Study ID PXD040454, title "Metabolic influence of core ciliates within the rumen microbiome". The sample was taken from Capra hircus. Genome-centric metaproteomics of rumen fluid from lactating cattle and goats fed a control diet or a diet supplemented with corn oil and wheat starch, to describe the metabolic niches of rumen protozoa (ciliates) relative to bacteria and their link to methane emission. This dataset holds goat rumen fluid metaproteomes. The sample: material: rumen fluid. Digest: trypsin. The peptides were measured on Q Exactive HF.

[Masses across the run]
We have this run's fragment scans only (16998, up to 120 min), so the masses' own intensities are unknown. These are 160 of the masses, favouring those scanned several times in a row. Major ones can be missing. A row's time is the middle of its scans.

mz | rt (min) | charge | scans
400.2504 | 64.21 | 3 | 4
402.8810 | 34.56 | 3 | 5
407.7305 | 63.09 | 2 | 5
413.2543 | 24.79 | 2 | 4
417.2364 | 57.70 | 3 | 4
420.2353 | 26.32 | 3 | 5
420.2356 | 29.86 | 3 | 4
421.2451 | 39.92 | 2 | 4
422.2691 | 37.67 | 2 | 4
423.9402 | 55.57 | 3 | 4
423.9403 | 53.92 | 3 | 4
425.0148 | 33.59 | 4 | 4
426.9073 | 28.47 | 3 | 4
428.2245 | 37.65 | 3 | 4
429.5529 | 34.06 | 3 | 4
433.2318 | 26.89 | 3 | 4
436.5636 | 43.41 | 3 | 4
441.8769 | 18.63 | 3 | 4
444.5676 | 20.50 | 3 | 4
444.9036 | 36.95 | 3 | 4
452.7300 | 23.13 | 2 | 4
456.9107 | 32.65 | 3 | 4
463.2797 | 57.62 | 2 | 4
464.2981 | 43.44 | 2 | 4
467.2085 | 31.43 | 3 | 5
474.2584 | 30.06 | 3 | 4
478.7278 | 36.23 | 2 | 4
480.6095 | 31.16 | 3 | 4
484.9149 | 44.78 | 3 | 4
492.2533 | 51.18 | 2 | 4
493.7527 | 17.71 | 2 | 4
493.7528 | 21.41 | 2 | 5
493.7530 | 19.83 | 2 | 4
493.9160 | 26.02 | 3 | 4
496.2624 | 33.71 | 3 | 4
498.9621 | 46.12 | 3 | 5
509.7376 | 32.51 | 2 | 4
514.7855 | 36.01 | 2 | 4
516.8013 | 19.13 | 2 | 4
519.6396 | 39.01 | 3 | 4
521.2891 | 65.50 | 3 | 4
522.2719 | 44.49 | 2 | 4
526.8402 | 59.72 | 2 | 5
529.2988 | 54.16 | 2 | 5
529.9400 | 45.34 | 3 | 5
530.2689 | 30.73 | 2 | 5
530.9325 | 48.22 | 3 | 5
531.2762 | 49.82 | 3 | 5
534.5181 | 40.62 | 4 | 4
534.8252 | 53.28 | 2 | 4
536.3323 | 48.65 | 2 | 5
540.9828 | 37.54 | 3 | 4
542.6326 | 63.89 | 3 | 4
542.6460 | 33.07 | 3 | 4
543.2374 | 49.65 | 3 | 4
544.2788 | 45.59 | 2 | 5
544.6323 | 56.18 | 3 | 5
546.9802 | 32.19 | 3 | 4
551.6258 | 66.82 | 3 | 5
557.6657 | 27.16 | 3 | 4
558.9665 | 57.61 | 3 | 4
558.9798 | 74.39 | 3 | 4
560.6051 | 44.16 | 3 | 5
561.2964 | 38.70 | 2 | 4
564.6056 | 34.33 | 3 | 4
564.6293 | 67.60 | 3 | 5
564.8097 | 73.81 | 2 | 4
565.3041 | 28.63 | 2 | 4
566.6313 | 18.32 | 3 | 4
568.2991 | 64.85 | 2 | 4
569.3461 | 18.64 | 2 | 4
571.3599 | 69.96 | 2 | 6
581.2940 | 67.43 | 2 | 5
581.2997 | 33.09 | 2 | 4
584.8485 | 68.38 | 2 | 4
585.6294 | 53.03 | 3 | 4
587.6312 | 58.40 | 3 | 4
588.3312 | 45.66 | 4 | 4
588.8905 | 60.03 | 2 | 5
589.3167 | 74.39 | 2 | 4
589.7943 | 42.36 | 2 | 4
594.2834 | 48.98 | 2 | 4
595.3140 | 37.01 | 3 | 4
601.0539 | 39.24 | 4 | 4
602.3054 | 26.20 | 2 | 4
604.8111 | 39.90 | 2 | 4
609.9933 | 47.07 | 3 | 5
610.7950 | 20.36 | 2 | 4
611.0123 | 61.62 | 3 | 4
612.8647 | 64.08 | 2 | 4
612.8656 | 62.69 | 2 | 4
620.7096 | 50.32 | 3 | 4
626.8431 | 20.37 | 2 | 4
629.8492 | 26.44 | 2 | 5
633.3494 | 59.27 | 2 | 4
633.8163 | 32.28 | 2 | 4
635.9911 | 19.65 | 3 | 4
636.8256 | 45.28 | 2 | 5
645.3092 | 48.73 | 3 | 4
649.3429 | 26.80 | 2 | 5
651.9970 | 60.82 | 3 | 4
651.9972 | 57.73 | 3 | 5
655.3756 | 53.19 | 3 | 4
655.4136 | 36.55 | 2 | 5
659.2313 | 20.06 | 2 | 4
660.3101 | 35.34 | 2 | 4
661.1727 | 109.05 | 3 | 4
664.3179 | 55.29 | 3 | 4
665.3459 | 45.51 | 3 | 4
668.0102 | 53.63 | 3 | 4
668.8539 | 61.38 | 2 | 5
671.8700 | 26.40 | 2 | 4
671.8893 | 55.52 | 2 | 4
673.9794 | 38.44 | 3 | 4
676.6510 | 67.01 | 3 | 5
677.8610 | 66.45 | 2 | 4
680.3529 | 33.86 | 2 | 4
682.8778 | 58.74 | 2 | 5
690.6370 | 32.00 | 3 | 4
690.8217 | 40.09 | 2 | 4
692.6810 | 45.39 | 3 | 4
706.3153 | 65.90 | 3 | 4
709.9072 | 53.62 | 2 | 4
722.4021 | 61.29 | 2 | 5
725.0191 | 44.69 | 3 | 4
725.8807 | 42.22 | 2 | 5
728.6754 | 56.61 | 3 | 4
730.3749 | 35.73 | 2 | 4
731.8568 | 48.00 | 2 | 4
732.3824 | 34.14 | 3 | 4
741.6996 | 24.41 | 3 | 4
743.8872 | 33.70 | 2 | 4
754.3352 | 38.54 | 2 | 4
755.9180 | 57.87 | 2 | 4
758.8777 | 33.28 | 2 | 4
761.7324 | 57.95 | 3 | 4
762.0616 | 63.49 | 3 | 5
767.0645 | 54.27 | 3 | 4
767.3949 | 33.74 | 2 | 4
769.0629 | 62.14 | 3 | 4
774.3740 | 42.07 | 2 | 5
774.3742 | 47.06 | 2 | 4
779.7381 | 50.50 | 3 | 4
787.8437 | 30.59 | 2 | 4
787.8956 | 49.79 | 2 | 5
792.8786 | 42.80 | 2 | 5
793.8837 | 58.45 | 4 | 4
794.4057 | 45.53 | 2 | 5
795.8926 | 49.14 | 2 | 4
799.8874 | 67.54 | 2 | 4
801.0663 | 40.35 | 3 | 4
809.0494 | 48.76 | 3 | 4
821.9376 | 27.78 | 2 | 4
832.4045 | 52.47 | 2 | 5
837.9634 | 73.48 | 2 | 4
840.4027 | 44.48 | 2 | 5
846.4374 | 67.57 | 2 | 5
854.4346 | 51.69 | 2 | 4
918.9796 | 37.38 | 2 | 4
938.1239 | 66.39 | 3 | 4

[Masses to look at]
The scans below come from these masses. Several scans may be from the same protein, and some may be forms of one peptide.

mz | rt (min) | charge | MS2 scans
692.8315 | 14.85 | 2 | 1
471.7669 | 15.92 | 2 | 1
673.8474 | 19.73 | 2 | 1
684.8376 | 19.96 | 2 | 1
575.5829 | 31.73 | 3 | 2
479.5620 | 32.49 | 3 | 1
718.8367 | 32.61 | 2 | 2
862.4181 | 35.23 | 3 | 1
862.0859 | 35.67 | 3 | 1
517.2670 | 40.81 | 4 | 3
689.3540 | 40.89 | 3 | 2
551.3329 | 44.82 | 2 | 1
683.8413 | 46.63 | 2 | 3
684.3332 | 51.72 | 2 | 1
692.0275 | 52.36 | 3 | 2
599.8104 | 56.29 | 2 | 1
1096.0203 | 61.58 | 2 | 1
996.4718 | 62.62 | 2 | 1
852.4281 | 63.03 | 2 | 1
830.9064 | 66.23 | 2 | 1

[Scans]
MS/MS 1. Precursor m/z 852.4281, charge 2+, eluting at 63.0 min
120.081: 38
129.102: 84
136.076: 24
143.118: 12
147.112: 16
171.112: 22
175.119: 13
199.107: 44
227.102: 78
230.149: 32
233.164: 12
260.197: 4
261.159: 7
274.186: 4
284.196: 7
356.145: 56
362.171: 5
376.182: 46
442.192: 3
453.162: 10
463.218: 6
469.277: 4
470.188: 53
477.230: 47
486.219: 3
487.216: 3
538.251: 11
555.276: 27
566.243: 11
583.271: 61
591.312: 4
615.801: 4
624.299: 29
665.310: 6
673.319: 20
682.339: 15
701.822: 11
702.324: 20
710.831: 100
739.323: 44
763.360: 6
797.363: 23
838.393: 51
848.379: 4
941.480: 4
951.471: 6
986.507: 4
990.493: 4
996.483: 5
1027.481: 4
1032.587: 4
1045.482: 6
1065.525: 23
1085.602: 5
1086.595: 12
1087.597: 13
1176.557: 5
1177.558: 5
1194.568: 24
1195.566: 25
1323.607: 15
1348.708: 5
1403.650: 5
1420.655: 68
Hits:
- LGIPEENIVDFTKGDG (very strong)
Source protein: Lipocalin/cytosolic fatty-acid binding domain-containing protein (LOC108634314, A0A452FCY4)
Peak labels: imm. F at 120.08 | a2 at 143.12 | b2 at 171.11 | int. PE-CO at 199.11 | int. PE at 227.10 | int. TK at 230.15 | b3 at 284.20 | int. PEE at 356.15 | int. VDF at 362.17 | y4 at 376.18 | int. VDFT at 463.22 | int. PEEN at 470.19 | y5 at 477.23 | int. EENI at 486.22 | int. PEENI at 583.27 | y6 at 624.30 | int. PEENIV at 682.34 | y13-H2O^2+ at 701.82 | y13-NH3^2+ at 702.32 | y13^2+ at 710.83 | y7 at 739.32 | y8 at 838.39 | y9 at 951.47 | y10 at 1065.53 | y11-H2O at 1176.56 | y11-H2O isotope at 1177.56 | y11 at 1194.57 | y11 isotope at 1195.57 | y12 at 1323.61 | y13 at 1420.66

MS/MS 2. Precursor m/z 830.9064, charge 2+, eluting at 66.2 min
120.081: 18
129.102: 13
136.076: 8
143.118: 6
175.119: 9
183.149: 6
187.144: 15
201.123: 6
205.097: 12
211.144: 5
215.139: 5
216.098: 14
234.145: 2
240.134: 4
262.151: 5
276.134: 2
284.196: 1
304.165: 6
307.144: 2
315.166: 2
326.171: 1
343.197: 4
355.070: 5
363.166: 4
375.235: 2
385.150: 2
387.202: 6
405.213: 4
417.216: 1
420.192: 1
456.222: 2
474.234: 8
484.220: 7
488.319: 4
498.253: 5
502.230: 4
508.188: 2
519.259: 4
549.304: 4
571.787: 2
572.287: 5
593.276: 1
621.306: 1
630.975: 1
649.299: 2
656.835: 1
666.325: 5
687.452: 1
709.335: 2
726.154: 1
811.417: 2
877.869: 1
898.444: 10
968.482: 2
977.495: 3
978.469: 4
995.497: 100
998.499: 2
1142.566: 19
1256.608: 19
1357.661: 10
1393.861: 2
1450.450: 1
Hits:
- FGVTNFPSC(+57.02)YLLSR (strong)
Source protein: Sulfhydryl oxidase (QSOX1, A0A452FRE2)
Peak labels: imm. F at 120.08 | imm. Y at 136.08 | y1 at 175.12 | int. VT at 201.12 | b2 at 205.10 | int. TN at 216.10 | y2 at 262.15 | b3 at 304.17 | int. VTN at 315.17 | int. TNF at 363.17 | y3 at 375.24 | b4-H2O at 387.20 | b4 at 405.21 | y4 at 488.32 | y8^2+ at 498.25 | b5-NH3 at 502.23 | int. PSC(+57.02)Y at 508.19 | b5 at 519.26 | y9^2+ at 571.79 | b6-NH3 at 649.30 | b6 at 666.33 | y6 at 811.42 | y7 at 898.44 | y8-H2O at 977.50 | y8-NH3 at 978.47 | y8 at 995.50 | y9 at 1142.57 | y10 at 1256.61 | y11 at 1357.66

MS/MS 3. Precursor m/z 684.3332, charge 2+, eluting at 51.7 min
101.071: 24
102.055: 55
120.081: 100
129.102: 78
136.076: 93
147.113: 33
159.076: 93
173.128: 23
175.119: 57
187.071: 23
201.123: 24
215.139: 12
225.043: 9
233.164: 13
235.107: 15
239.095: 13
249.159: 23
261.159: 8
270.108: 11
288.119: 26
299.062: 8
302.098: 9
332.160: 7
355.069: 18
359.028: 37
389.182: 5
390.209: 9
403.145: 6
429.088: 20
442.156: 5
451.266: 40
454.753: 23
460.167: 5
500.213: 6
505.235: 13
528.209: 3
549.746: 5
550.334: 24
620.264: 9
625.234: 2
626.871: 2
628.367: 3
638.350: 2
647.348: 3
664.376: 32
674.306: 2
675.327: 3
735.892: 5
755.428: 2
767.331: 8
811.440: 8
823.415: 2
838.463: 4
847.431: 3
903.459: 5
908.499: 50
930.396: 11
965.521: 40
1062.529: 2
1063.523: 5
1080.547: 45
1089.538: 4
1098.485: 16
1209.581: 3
Hits:
- TGEN(+0.98)GPFNVYLR (very strong)
Source protein: Lipocalin/cytosolic fatty-acid binding domain-containing protein (LOC108634314, A0A452FCY4)
Peak labels: imm. E at 102.06 | imm. F at 120.08 | imm. Y at 136.08 | b2 at 159.08 | y1 at 175.12 | int. GE at 187.07 | b3-H2O at 270.11 | b3 at 288.12 | int. GEN(+0.98) at 302.10 | b4 at 403.15 | b5-H2O at 442.16 | y3 at 451.27 | y7^2+ at 454.75 | b5 at 460.17 | y4 at 550.33 | y5-NH3 at 647.35 | y5 at 664.38 | p-H2O^2+ at 675.33 | y6 at 811.44 | y7 at 908.50 | y8 at 965.52 | y9-NH3 at 1063.52 | y9 at 1080.55 | y10 at 1209.58

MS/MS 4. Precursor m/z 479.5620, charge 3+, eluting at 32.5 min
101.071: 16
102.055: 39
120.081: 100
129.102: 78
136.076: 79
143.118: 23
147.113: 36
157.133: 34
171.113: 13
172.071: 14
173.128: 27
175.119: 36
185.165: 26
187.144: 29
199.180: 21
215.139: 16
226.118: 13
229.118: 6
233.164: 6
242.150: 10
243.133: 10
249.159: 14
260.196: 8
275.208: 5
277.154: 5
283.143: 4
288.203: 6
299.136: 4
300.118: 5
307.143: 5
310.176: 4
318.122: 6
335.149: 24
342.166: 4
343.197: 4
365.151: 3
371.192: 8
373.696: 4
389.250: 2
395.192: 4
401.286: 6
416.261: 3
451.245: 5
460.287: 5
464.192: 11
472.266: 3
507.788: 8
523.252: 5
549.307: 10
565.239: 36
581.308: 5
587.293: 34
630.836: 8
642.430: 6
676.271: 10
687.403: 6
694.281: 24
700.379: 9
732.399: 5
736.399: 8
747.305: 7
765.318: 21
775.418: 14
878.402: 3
Hits:
- AGLESTLAETEC(+57.02)R (very strong)
Source protein: IF rod domain-containing protein (LOC102179515, A0A452FBC7)
Peak labels: a2 at 101.07 | imm. E at 102.06 | y1 at 175.12 | b3 at 242.15 | y2-NH3 at 318.12 | y2 at 335.15 | a4 at 343.20 | b4 at 371.19 | y3 at 464.19 | y4 at 565.24 | y5-H2O at 676.27 | y5 at 694.28 | y6-H2O at 747.31 | y6 at 765.32 | y7 at 878.40

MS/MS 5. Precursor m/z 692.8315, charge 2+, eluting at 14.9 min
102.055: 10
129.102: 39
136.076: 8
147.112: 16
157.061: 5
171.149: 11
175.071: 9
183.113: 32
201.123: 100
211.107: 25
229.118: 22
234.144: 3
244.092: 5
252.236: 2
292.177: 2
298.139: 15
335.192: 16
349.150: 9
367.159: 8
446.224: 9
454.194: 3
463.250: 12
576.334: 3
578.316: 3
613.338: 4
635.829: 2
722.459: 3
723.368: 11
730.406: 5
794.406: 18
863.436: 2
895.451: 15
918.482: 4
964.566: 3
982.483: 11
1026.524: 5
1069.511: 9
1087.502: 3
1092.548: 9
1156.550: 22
Hits:
- EVSSSTAM(+15.99)IQTSK (strong)
Source protein: IF rod domain-containing protein (LOC102179515, A0A452FBC7)
Peak labels: a1 at 102.06 | y1-H2O at 129.10 | y1 at 147.11 | int. SS-H2O at 157.06 | int. SS at 175.07 | a2 at 201.12 | b2-H2O at 211.11 | b2 at 229.12 | y2 at 234.14 | b3-H2O at 298.14 | y3 at 335.19 | y4-NH3 at 446.22 | y4 at 463.25 | y5 at 576.33 | y6 at 723.37 | y7-CH4SO at 730.41 | y7 at 794.41 | y8 at 895.45 | y9-CH4SO at 918.48 | y9 at 982.48 | y10 at 1069.51 | y11-CH4SO at 1092.55 | y11 at 1156.55

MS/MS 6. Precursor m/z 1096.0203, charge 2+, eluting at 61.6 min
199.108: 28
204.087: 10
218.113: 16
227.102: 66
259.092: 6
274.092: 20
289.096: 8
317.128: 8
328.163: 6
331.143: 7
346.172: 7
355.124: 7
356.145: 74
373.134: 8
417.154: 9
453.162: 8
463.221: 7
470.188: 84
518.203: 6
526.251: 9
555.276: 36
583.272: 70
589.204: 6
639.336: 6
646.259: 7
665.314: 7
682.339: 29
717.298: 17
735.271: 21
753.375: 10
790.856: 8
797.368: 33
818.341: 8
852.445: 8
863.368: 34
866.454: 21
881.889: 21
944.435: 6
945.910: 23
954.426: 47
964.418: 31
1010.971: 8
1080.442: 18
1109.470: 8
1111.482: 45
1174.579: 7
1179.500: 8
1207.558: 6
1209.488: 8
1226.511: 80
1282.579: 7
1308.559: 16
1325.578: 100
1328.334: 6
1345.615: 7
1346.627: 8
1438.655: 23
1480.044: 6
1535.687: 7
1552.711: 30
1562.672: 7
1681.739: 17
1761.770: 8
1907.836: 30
Compared with scan 1, this peptide measures about 487.18 Da heavier. Moved by the same mass: that scan's y4 to 863.37 (y8 here), y5 to 964.42 (y9 here), y6 to 1111.48 (y10 here), y7 to 1226.51 (y11 here), y8 to 1325.58 (y12 here).
Hits:
- LGIPEENIVDFTKGDGC(+57.02)QAQ (very strong)
Source protein: Lipocalin/cytosolic fatty-acid binding domain-containing protein (LOC108634314, A0A452FCY4)
Peak labels: int. PE-CO at 199.11 | y2 at 218.11 | int. PE at 227.10 | int. EE at 259.09 | int. C(+57.02)Q at 289.10 | y3-H2O at 328.16 | y3 at 346.17 | int. EEN-H2O at 355.12 | int. PEE at 356.15 | int. EEN at 373.13 | int. GC(+57.02)QA at 417.15 | int. VDFT at 463.22 | int. PEEN at 470.19 | int. PEENI at 583.27 | b6 at 639.34 | int. PEENIV at 682.34 | y7 at 735.27 | b7 at 753.38 | y8 at 863.37 | b8 at 866.45 | y17-NH3^2+ at 945.91 | y17^2+ at 954.43 | y9 at 964.42 | y18^2+ at 1010.97 | y10 at 1111.48 | y11-NH3 at 1209.49 | y11 at 1226.51 | y12-NH3 at 1308.56 | y12 at 1325.58 | y13 at 1438.66 | y14-NH3 at 1535.69 | y14 at 1552.71 | y15 at 1681.74 | y17 at 1907.84

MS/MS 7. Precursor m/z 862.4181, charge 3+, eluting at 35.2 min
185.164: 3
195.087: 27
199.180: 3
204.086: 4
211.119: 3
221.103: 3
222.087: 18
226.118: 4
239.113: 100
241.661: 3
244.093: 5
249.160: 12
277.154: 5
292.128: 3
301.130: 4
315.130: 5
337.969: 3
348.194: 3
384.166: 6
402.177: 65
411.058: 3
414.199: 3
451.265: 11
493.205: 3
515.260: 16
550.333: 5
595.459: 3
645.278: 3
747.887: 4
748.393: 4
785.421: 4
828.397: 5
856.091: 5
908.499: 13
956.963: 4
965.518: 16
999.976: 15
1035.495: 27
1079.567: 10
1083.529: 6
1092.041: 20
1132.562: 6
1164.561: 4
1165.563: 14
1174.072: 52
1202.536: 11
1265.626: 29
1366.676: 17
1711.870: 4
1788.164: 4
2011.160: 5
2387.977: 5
Hits:
- THYIASSNTDKTGENGPFNVYLR isolated at M+1 (very strong)
Source protein: Lipocalin/cytosolic fatty-acid binding domain-containing protein (LOC108634314, A0A452FCY4)
Peak labels: a2 at 211.12 | b2-H2O at 221.10 | b2 at 239.11 | int. EN at 244.09 | int. YI-CO at 249.16 | int. YI at 277.15 | int. HY at 301.13 | int. YIA at 348.19 | b3-H2O at 384.17 | b3 at 402.18 | y3 at 451.27 | b4 at 515.26 | y4 at 550.33 | y13^2+ at 747.89 | y13^2+ isotope at 748.39 | y22^3+ at 828.40 | y7 at 908.50 | y8 at 965.52 | y18^2+ at 999.98 | y19^2+ at 1035.50 | y9 at 1079.57 | y20-NH3^2+ at 1083.53 | y20^2+ at 1092.04 | y21-H2O^2+ at 1164.56 | y11 at 1265.63 | y12 at 1366.68

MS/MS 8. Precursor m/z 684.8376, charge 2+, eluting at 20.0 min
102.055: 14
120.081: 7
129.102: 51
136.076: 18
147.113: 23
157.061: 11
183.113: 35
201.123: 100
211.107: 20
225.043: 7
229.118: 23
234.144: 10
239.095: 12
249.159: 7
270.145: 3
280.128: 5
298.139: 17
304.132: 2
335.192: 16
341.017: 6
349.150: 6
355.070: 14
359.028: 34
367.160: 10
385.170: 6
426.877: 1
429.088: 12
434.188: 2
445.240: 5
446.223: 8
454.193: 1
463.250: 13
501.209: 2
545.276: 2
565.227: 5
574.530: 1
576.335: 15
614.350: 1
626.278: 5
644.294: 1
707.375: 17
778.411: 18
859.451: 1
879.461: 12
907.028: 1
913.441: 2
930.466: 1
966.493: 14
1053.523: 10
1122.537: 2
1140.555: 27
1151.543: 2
Compared with scan 5, the neutral mass is about 15.99 Da lighter. Shared peaks include that scan's b2, y1, y2, y3, y4 and y5. Shifted by that mass: that scan's y6 to 707.38, y7 to 778.41, y8 to 879.46, y9 to 966.49, y10 to 1053.52.
Hits:
- EVSSSTAMIQTSK (very strong)
Source protein: IF rod domain-containing protein (LOC102179515, A0A452FBC7)
Peak labels: a1 at 102.06 | y1-H2O at 129.10 | y1 at 147.11 | a2 at 201.12 | b2-H2O at 211.11 | b2 at 229.12 | y2 at 234.14 | b3-H2O at 298.14 | int. TAM at 304.13 | y3 at 335.19 | b4-H2O at 385.17 | y4-H2O at 445.24 | y4-NH3 at 446.22 | y4 at 463.25 | y5 at 576.34 | y6 at 707.38 | y7 at 778.41 | y8 at 879.46 | y9 at 966.49 | y10 at 1053.52 | y11-H2O at 1122.54 | y11 at 1140.56

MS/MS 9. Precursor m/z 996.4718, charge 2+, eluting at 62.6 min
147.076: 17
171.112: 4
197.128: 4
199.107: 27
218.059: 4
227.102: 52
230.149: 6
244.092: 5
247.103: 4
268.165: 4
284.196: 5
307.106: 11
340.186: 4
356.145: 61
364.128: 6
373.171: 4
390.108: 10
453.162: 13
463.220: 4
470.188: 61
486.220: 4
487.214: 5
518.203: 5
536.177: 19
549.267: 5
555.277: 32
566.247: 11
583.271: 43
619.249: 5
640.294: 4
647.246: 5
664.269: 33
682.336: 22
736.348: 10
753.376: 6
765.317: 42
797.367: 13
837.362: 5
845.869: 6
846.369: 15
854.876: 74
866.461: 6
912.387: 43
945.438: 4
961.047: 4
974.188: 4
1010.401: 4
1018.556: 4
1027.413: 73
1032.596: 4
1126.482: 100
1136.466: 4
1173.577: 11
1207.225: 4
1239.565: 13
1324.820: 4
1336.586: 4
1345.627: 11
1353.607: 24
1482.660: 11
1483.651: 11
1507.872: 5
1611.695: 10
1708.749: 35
Against scan 6, the neutral mass is about 199.10 Da lighter. The peaks in common include that scan's b7 and b8. Moved by the same mass: scan 6's y3 to 147.08 (y1 here), y7 to 536.18 (y5 here), y8 to 664.27 (y6 here), y9 to 765.32 (y7 here), y10 to 912.39 (y8 here).
Hits:
- LGIPEENIVDFTKGDGC(+57.02)Q (very strong)
Source protein: Lipocalin/cytosolic fatty-acid binding domain-containing protein (LOC108634314, A0A452FCY4)
Peak labels: y1 at 147.08 | b2 at 171.11 | int. PE-CO at 199.11 | int. GC(+57.02) at 218.06 | int. PE at 227.10 | int. TK at 230.15 | int. EN at 244.09 | int. GIP at 268.17 | b3 at 284.20 | y2 at 307.11 | int. IPE at 340.19 | int. PEE at 356.15 | y3 at 364.13 | int. GDGC(+57.02) at 390.11 | int. VDFT at 463.22 | int. PEEN at 470.19 | int. EENI at 486.22 | y5 at 536.18 | int. PEENI at 583.27 | y6-NH3 at 647.25 | y6 at 664.27 | int. PEENIV at 682.34 | b7-NH3 at 736.35 | b7 at 753.38 | y7 at 765.32 | y15-H2O^2+ at 845.87 | y15-NH3^2+ at 846.37 | y15^2+ at 854.88 | b8 at 866.46 | y8 at 912.39 | y9 at 1027.41 | y10 at 1126.48 | y11 at 1239.57 | y12-NH3 at 1336.59 | y12 at 1353.61 | y13 at 1482.66 | y14 at 1611.70 | y15 at 1708.75

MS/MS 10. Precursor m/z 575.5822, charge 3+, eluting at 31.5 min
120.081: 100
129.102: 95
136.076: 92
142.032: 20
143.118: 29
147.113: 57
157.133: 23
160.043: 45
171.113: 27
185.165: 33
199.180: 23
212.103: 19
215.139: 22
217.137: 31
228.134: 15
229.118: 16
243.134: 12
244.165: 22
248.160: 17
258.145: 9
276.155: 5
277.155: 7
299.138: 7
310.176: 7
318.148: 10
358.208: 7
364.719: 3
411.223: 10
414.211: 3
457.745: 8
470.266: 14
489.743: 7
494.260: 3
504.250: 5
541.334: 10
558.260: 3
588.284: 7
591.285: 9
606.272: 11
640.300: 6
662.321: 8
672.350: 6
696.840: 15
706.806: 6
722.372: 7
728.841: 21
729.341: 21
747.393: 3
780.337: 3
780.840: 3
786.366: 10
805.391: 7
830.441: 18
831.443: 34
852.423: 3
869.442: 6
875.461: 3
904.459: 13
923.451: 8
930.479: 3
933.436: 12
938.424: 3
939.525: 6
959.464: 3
Hits: unknown

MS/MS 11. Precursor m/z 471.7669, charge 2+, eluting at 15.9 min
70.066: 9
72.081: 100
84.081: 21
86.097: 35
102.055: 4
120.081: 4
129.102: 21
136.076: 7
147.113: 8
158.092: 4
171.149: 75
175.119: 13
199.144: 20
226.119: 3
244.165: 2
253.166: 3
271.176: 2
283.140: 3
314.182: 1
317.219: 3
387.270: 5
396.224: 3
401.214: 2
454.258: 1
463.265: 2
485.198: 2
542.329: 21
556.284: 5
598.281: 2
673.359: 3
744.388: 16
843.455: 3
Hits:
- VVSDPQGIK (very strong)
Source protein: lysozyme (LOC102171764, A0A452GB16)
Peak labels: imm. P at 70.07 | imm. V at 72.08 | imm. K-NH3 at 84.08 | imm. L/I at 86.10 | y1-H2O at 129.10 | y1 at 147.11 | a2 at 171.15 | b2 at 199.14 | int. PQ at 226.12 | int. PQG at 283.14 | y3 at 317.22 | int. PQGI at 396.22 | y5 at 542.33 | y7 at 744.39 | y8 at 843.46

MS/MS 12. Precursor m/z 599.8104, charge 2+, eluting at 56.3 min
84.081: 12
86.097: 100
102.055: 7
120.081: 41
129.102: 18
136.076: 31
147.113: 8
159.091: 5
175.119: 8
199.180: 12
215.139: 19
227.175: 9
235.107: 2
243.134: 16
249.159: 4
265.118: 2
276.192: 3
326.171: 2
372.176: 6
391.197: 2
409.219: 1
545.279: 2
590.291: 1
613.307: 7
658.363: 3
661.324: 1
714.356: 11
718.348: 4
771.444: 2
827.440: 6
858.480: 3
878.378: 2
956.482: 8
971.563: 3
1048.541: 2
Hits:
- LEEITGFFSR (very strong)
Source protein: Sulfhydryl oxidase (QSOX1, A0A452FRE2)
Peak labels: imm. L/I at 86.10 | imm. E at 102.06 | imm. F at 120.08 | y1 at 175.12 | a2 at 215.14 | int. FS at 235.11 | b2 at 243.13 | b3 at 372.18 | y3 at 409.22 | y5 at 613.31 | y6 at 714.36 | y7 at 827.44 | y8 at 956.48

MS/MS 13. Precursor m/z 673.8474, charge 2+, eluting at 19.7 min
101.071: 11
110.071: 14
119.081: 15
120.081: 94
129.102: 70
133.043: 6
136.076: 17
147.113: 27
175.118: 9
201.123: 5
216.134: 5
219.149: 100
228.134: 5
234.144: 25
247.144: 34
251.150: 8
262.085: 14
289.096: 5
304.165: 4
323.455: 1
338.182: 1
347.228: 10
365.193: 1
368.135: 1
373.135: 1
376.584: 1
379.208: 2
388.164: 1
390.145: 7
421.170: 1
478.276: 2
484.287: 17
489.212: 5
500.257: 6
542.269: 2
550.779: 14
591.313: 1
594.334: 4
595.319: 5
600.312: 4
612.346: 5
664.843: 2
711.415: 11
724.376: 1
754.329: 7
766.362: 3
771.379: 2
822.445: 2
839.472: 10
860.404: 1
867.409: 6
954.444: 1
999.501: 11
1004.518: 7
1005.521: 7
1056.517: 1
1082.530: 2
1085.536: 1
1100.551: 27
Hits:
- FVTC(+57.02)QVQHLSK (very strong)
Source protein: Ig-like domain-containing protein (A0A452E2P1)
Peak labels: imm. Q at 101.07 | imm. H at 110.07 | imm. F at 120.08 | y1-H2O at 129.10 | imm. C(cam) at 133.04 | y1 at 147.11 | int. VT at 201.12 | y2-H2O at 216.13 | a2 at 219.15 | int. QV at 228.13 | y2 at 234.14 | b2 at 247.14 | int. HL at 251.15 | int. TC(+57.02) at 262.09 | int. C(+57.02)Q at 289.10 | int. HLS at 338.18 | y3 at 347.23 | int. VQH at 365.19 | int. QHL at 379.21 | int. C(+57.02)QV at 388.16 | int. TC(+57.02)Q at 390.15 | int. VQHL at 478.28 | y4 at 484.29 | int. VTC(+57.02)Q at 489.21 | y8^2+ at 500.26 | y9-NH3^2+ at 542.27 | y9^2+ at 550.78 | y10-H2O^2+ at 591.31 | y5-H2O at 594.33 | y5-NH3 at 595.32 | y10^2+ at 600.31 | y5 at 612.35 | p-H2O^2+ at 664.84 | y6 at 711.42 | y7-NH3 at 822.45 | y7 at 839.47 | y8 at 999.50 | y9-H2O at 1082.53 | y9 at 1100.55

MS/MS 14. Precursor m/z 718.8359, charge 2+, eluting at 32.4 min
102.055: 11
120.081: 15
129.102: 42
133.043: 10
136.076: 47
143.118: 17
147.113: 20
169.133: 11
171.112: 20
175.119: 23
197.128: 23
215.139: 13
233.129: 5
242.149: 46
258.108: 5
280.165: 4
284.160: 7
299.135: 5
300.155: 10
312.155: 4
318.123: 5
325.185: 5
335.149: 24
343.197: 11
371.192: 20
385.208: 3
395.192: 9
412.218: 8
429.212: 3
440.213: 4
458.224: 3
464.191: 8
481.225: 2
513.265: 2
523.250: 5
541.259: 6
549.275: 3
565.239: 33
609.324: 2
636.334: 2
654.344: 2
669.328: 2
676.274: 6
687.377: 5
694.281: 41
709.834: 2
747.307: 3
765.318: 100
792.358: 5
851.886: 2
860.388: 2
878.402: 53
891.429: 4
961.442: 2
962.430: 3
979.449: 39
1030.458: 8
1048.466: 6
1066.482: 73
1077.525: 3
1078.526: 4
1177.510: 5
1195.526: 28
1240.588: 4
Same neutral mass as scan 4, at another charge and at about the same time. The peaks in common include scan 4's b4, y1, y2, y3, y4, y5, y6 and y7.
Hits:
- AGLESTLAETEC(+57.02)R (very strong)
Source protein: IF rod domain-containing protein (LOC102179515, A0A452FBC7)
Peak labels: imm. E at 102.06 | imm. C(cam) at 133.04 | int. GL-CO at 143.12 | int. GL at 171.11 | y1 at 175.12 | int. TL at 215.14 | b3 at 242.15 | int. GLE at 300.16 | y2-NH3 at 318.12 | y2 at 335.15 | a4 at 343.20 | b4 at 371.19 | b5-H2O at 440.21 | b5 at 458.22 | y3 at 464.19 | y8-H2O^2+ at 481.23 | b6-H2O at 541.26 | y4 at 565.24 | b7-H2O at 654.34 | y5-H2O at 676.27 | y5 at 694.28 | p-H2O^2+ at 709.83 | y6-H2O at 747.31 | y6 at 765.32 | y7-H2O at 860.39 | y7 at 878.40 | y8-H2O at 961.44 | y8-NH3 at 962.43 | y8 at 979.45 | y9-H2O at 1048.47 | y9 at 1066.48 | y10-H2O at 1177.51 | y10 at 1195.53
Looks chimeric with: VPYSVVNEGGYPR (2+), giving b2 at 197.13 | y5 at 549.28 | y7 at 792.36 | y8 at 891.43 | y10 at 1077.53 | y11 at 1240.59

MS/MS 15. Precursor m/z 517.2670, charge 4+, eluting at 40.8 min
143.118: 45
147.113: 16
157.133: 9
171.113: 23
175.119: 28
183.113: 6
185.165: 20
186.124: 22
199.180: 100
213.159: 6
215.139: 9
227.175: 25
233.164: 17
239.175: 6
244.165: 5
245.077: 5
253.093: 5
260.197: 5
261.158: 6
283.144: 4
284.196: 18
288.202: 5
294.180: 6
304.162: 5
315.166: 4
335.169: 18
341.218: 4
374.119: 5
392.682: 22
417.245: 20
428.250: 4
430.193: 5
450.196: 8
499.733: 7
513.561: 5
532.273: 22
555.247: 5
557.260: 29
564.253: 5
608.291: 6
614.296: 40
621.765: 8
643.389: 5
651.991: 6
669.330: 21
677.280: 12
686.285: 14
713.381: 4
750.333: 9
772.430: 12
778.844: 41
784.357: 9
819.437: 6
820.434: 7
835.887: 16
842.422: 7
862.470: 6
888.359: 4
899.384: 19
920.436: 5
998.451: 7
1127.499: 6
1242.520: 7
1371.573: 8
Hits:
- LIGLLGKEDEVDDHDLER (very strong)
Source protein: Lipocalin/cytosolic fatty-acid binding domain-containing protein (LOC108634314, A0A452FCY4)
Peak labels: int. IG-CO at 143.12 | int. IG at 171.11 | y1 at 175.12 | int. GK at 186.12 | a2 at 199.18 | b2 at 227.18 | int. ED at 245.08 | int. DH at 253.09 | b3 at 284.20 | y2 at 304.16 | int. GKE at 315.17 | y5^2+ at 335.17 | int. GLLG at 341.22 | int. EDE at 374.12 | y6^2+ at 392.68 | y3 at 417.25 | int. LGKE at 428.25 | int. GKED at 430.19 | y7^2+ at 450.20 | y8^2+ at 499.73 | y4 at 532.27 | y9-H2O^2+ at 555.25 | y14^3+ at 557.26 | y9^2+ at 564.25 | y10^2+ at 621.77 | y5 at 669.33 | y11-H2O^2+ at 677.28 | y11^2+ at 686.29 | y12^2+ at 750.33 | y13^2+ at 778.84 | y6 at 784.36 | y7 at 899.38 | y16^2+ at 920.44 | y8 at 998.45 | y9 at 1127.50 | y10 at 1242.52 | y11 at 1371.57

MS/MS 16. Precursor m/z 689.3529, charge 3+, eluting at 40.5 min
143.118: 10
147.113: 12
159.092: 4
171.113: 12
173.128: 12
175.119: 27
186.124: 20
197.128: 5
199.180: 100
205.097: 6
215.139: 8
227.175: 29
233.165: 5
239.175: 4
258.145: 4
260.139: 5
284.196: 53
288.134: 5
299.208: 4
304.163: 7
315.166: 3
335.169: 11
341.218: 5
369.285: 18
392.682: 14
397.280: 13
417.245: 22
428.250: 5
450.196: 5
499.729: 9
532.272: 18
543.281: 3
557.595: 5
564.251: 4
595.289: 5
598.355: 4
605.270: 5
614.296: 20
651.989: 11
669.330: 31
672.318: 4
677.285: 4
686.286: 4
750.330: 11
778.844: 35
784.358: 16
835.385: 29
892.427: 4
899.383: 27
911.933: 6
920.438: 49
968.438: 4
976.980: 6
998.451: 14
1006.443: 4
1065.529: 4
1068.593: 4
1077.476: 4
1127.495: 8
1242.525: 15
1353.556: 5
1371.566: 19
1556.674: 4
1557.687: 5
The same neutral mass as scan 15, at another charge and at about the same time. Shared peaks include scan 15's y9, y9^2+, y10, y11, y11^2+, y12^2+, y13^2+ and y16^2+.
Hits:
- LIGLLGKEDEVDDHDLER (very strong)
Source protein: Lipocalin/cytosolic fatty-acid binding domain-containing protein (LOC108634314, A0A452FCY4)
Peak labels: int. IG-CO at 143.12 | int. IG at 171.11 | y1 at 175.12 | int. GK at 186.12 | a2 at 199.18 | b2 at 227.18 | int. KE at 258.15 | b3 at 284.20 | int. LGK at 299.21 | y2 at 304.16 | int. GKE at 315.17 | y5^2+ at 335.17 | int. GLLG at 341.22 | a4 at 369.29 | y6^2+ at 392.68 | b4 at 397.28 | y3 at 417.25 | int. LGKE at 428.25 | y7^2+ at 450.20 | y8^2+ at 499.73 | y4 at 532.27 | y9^2+ at 564.25 | y5 at 669.33 | y11-H2O^2+ at 677.29 | y11^2+ at 686.29 | y12^2+ at 750.33 | y13^2+ at 778.84 | y6 at 784.36 | y14^2+ at 835.39 | y7 at 899.38 | y16-NH3^2+ at 911.93 | y16^2+ at 920.44 | y17^2+ at 976.98 | y8 at 998.45 | b10 at 1068.59 | y9 at 1127.50 | y10 at 1242.53 | y11-H2O at 1353.56 | y11 at 1371.57 | y13 at 1556.67 | y13 isotope at 1557.69

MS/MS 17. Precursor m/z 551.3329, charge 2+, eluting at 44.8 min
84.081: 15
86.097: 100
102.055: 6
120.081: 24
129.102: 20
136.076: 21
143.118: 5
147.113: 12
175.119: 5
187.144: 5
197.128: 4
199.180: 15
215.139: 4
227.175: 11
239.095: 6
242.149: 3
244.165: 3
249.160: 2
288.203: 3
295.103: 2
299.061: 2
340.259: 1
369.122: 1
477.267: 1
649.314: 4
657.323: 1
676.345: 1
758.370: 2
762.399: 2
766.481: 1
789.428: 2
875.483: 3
Hits:
- LLLIGDSSVGK (moderate)
Peak labels: imm. K-NH3 at 84.08 | imm. L/I at 86.10 | y1-H2O at 129.10 | y1 at 147.11 | a2 at 199.18 | b2 at 227.18 | b3 at 340.26 | y5 at 477.27 | y7 at 649.31 | y8 at 762.40 | y9 at 875.48

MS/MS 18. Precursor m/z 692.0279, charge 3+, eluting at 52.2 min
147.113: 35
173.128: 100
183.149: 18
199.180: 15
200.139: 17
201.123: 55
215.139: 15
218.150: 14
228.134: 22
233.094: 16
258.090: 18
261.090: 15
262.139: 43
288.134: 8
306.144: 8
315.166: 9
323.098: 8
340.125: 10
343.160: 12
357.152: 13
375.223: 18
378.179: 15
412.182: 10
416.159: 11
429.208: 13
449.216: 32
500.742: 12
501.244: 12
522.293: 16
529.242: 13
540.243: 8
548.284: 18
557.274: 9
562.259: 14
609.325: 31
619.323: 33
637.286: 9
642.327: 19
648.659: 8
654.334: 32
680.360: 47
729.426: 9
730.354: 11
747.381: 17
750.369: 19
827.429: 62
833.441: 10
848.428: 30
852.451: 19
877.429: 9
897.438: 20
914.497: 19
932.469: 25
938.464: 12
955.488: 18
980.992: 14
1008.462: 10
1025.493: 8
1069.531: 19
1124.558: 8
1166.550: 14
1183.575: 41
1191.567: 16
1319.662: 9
Hits:
- IPC(+57.02)SALLKDDITQAVAC(+57.02)AK (very strong)
Source protein: lysozyme (LOC102171764, A0A452GB16)
Peak labels: y1 at 147.11 | a2 at 183.15 | y2-H2O at 200.14 | y2-NH3 at 201.12 | y2 at 218.15 | y3 at 378.18 | int. PC(+57.02)SA at 416.16 | y4 at 449.22 | b5 at 529.24 | y5 at 548.28 | y6 at 619.32 | b6 at 642.33 | y18^3+ at 654.33 | y7-NH3 at 730.35 | y7 at 747.38 | y8 at 848.43 | y16^2+ at 852.45 | y17^2+ at 932.47 | y18^2+ at 980.99 | y11 at 1191.57 | y12 at 1319.66

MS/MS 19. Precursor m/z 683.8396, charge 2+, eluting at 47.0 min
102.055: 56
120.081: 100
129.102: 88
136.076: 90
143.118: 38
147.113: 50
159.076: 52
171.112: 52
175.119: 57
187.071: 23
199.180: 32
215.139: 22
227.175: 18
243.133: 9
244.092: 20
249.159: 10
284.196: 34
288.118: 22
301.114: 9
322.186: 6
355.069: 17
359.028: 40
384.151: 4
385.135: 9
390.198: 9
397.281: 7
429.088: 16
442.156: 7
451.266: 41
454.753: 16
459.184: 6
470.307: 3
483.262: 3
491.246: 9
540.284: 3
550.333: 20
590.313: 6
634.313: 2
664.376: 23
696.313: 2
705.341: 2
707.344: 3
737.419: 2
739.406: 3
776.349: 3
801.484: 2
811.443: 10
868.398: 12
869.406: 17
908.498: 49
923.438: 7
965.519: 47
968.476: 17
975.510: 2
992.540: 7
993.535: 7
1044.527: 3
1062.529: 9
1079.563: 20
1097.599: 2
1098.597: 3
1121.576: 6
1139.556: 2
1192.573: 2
Relative to scan 3, the neutral mass is about 0.99 Da lighter. The peaks in common include that scan's y1, y3, y4, y5, y6, y7, y7^2+ and y8. Moved by the same mass: that scan's b5 to 459.18, y9 to 1079.56.
Hits:
- TGENGPFNVYLR (very strong)
Source protein: Lipocalin/cytosolic fatty-acid binding domain-containing protein (LOC108634314, A0A452FCY4)
Peak labels: imm. E at 102.06 | imm. F at 120.08 | imm. Y at 136.08 | b2 at 159.08 | y1 at 175.12 | int. GE at 187.07 | int. EN at 244.09 | b3 at 288.12 | int. GEN at 301.11 | b4-H2O at 384.15 | b4-NH3 at 385.14 | b5-NH3 at 442.16 | y3 at 451.27 | y7^2+ at 454.75 | b5 at 459.18 | y8^2+ at 483.26 | y9^2+ at 540.28 | y4 at 550.33 | y5 at 664.38 | y6 at 811.44 | y7 at 908.50 | y8 at 965.52 | y9-NH3 at 1062.53 | y9 at 1079.56

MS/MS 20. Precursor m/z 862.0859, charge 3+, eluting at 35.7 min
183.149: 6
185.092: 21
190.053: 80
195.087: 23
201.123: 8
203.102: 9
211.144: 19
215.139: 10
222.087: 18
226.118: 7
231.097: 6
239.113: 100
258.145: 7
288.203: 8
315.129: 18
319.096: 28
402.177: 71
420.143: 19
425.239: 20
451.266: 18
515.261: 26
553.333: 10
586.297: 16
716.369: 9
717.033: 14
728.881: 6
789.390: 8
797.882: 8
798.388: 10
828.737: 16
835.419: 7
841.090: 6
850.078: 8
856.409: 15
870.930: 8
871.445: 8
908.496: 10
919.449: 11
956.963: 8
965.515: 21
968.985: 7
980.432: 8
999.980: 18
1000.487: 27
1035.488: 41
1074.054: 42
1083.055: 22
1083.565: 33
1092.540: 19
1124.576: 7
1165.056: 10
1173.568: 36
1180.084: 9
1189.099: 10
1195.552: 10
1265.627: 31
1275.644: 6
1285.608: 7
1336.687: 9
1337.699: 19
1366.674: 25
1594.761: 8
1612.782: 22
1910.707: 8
Compared with scan 19, the neutral mass is about 1217.57 Da heavier. The peaks in common include scan 19's y3, y7 and y8.
Hits:
- THYIASSNTDKTGENGPFNVYLR (strong)
Source protein: Lipocalin/cytosolic fatty-acid binding domain-containing protein (LOC108634314, A0A452FCY4)
Peak labels: b2 at 239.11 | y2 at 288.20 | b3 at 402.18 | y3 at 451.27 | b4 at 515.26 | b5 at 586.30 | p-NH3^3+ at 856.41 | y7 at 908.50 | y8 at 965.52 | y18^2+ at 999.98 | y18^2+ isotope at 1000.49 | y19^2+ at 1035.49 | y21-NH3^2+ at 1165.06 | y21^2+ at 1173.57 | y11 at 1265.63 | y12 at 1366.67

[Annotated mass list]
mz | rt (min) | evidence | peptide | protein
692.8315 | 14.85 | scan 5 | EVSSSTAM(+15.99)IQTSK | IF rod domain-containing protein (A0A452FBC7)
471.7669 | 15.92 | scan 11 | VVSDPQGIK | lysozyme (A0A452GB16)
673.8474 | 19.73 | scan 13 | FVTC(+57.02)QVQHLSK | Ig-like domain-containing protein (A0A452E2P1)
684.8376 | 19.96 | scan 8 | EVSSSTAMIQTSK | IF rod domain-containing protein (A0A452FBC7)
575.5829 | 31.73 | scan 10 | unlabelled | -
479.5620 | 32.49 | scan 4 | AGLESTLAETEC(+57.02)R | IF rod domain-containing protein (A0A452FBC7)
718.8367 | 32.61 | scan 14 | AGLESTLAETEC(+57.02)R | IF rod domain-containing protein (A0A452FBC7)
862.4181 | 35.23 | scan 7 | THYIASSNTDKTGENGPFNVYLR isolated at M+1 | Lipocalin/cytosolic fatty-acid binding domain-containing protein (A0A452FCY4)
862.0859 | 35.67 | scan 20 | THYIASSNTDKTGENGPFNVYLR | Lipocalin/cytosolic fatty-acid binding domain-containing protein (A0A452FCY4)
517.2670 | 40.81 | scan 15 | LIGLLGKEDEVDDHDLER | Lipocalin/cytosolic fatty-acid binding domain-containing protein (A0A452FCY4)
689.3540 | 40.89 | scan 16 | LIGLLGKEDEVDDHDLER | Lipocalin/cytosolic fatty-acid binding domain-containing protein (A0A452FCY4)
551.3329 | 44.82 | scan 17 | LLLIGDSSVGK (uncertain) | -
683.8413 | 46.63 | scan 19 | TGENGPFNVYLR | Lipocalin/cytosolic fatty-acid binding domain-containing protein (A0A452FCY4)
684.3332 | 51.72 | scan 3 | TGEN(+0.98)GPFNVYLR | Lipocalin/cytosolic fatty-acid binding domain-containing protein (A0A452FCY4)
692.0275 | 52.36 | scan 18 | IPC(+57.02)SALLKDDITQAVAC(+57.02)AK | lysozyme (A0A452GB16)
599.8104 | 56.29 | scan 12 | LEEITGFFSR | QSOX1
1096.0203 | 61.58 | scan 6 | LGIPEENIVDFTKGDGC(+57.02)QAQ | Lipocalin/cytosolic fatty-acid binding domain-containing protein (A0A452FCY4)
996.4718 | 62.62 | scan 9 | LGIPEENIVDFTKGDGC(+57.02)Q | Lipocalin/cytosolic fatty-acid binding domain-containing protein (A0A452FCY4)
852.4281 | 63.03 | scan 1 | LGIPEENIVDFTKGDG | Lipocalin/cytosolic fatty-acid binding domain-containing protein (A0A452FCY4)
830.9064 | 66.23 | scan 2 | FGVTNFPSC(+57.02)YLLSR | QSOX1

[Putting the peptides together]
- Scans 1, 3, 6, 7, 9, 15, 16, 19 and 20: 6 peptides of Lipocalin/cytosolic fatty-acid binding domain-containing protein (LOC108634314, A0A452FCY4). These scans cover residues 39-61, 135-152 and 160-179 of its 179 residues.
- Scans 2 and 12: 2 peptides of Sulfhydryl oxidase (QSOX1, A0A452FRE2). These scans cover residues 174-183 and 230-243 of its 750 residues.
- Scans 4, 5, 8 and 14: 2 peptides of IF rod domain-containing protein (LOC102179515, A0A452FBC7). These scans cover residues 302-314 and 339-351 of its 456 residues.
- Scans 11 and 18: 2 peptides of lysozyme (LOC102171764, A0A452GB16). These scans cover residues 97-115 and 117-125 of its 148 residues.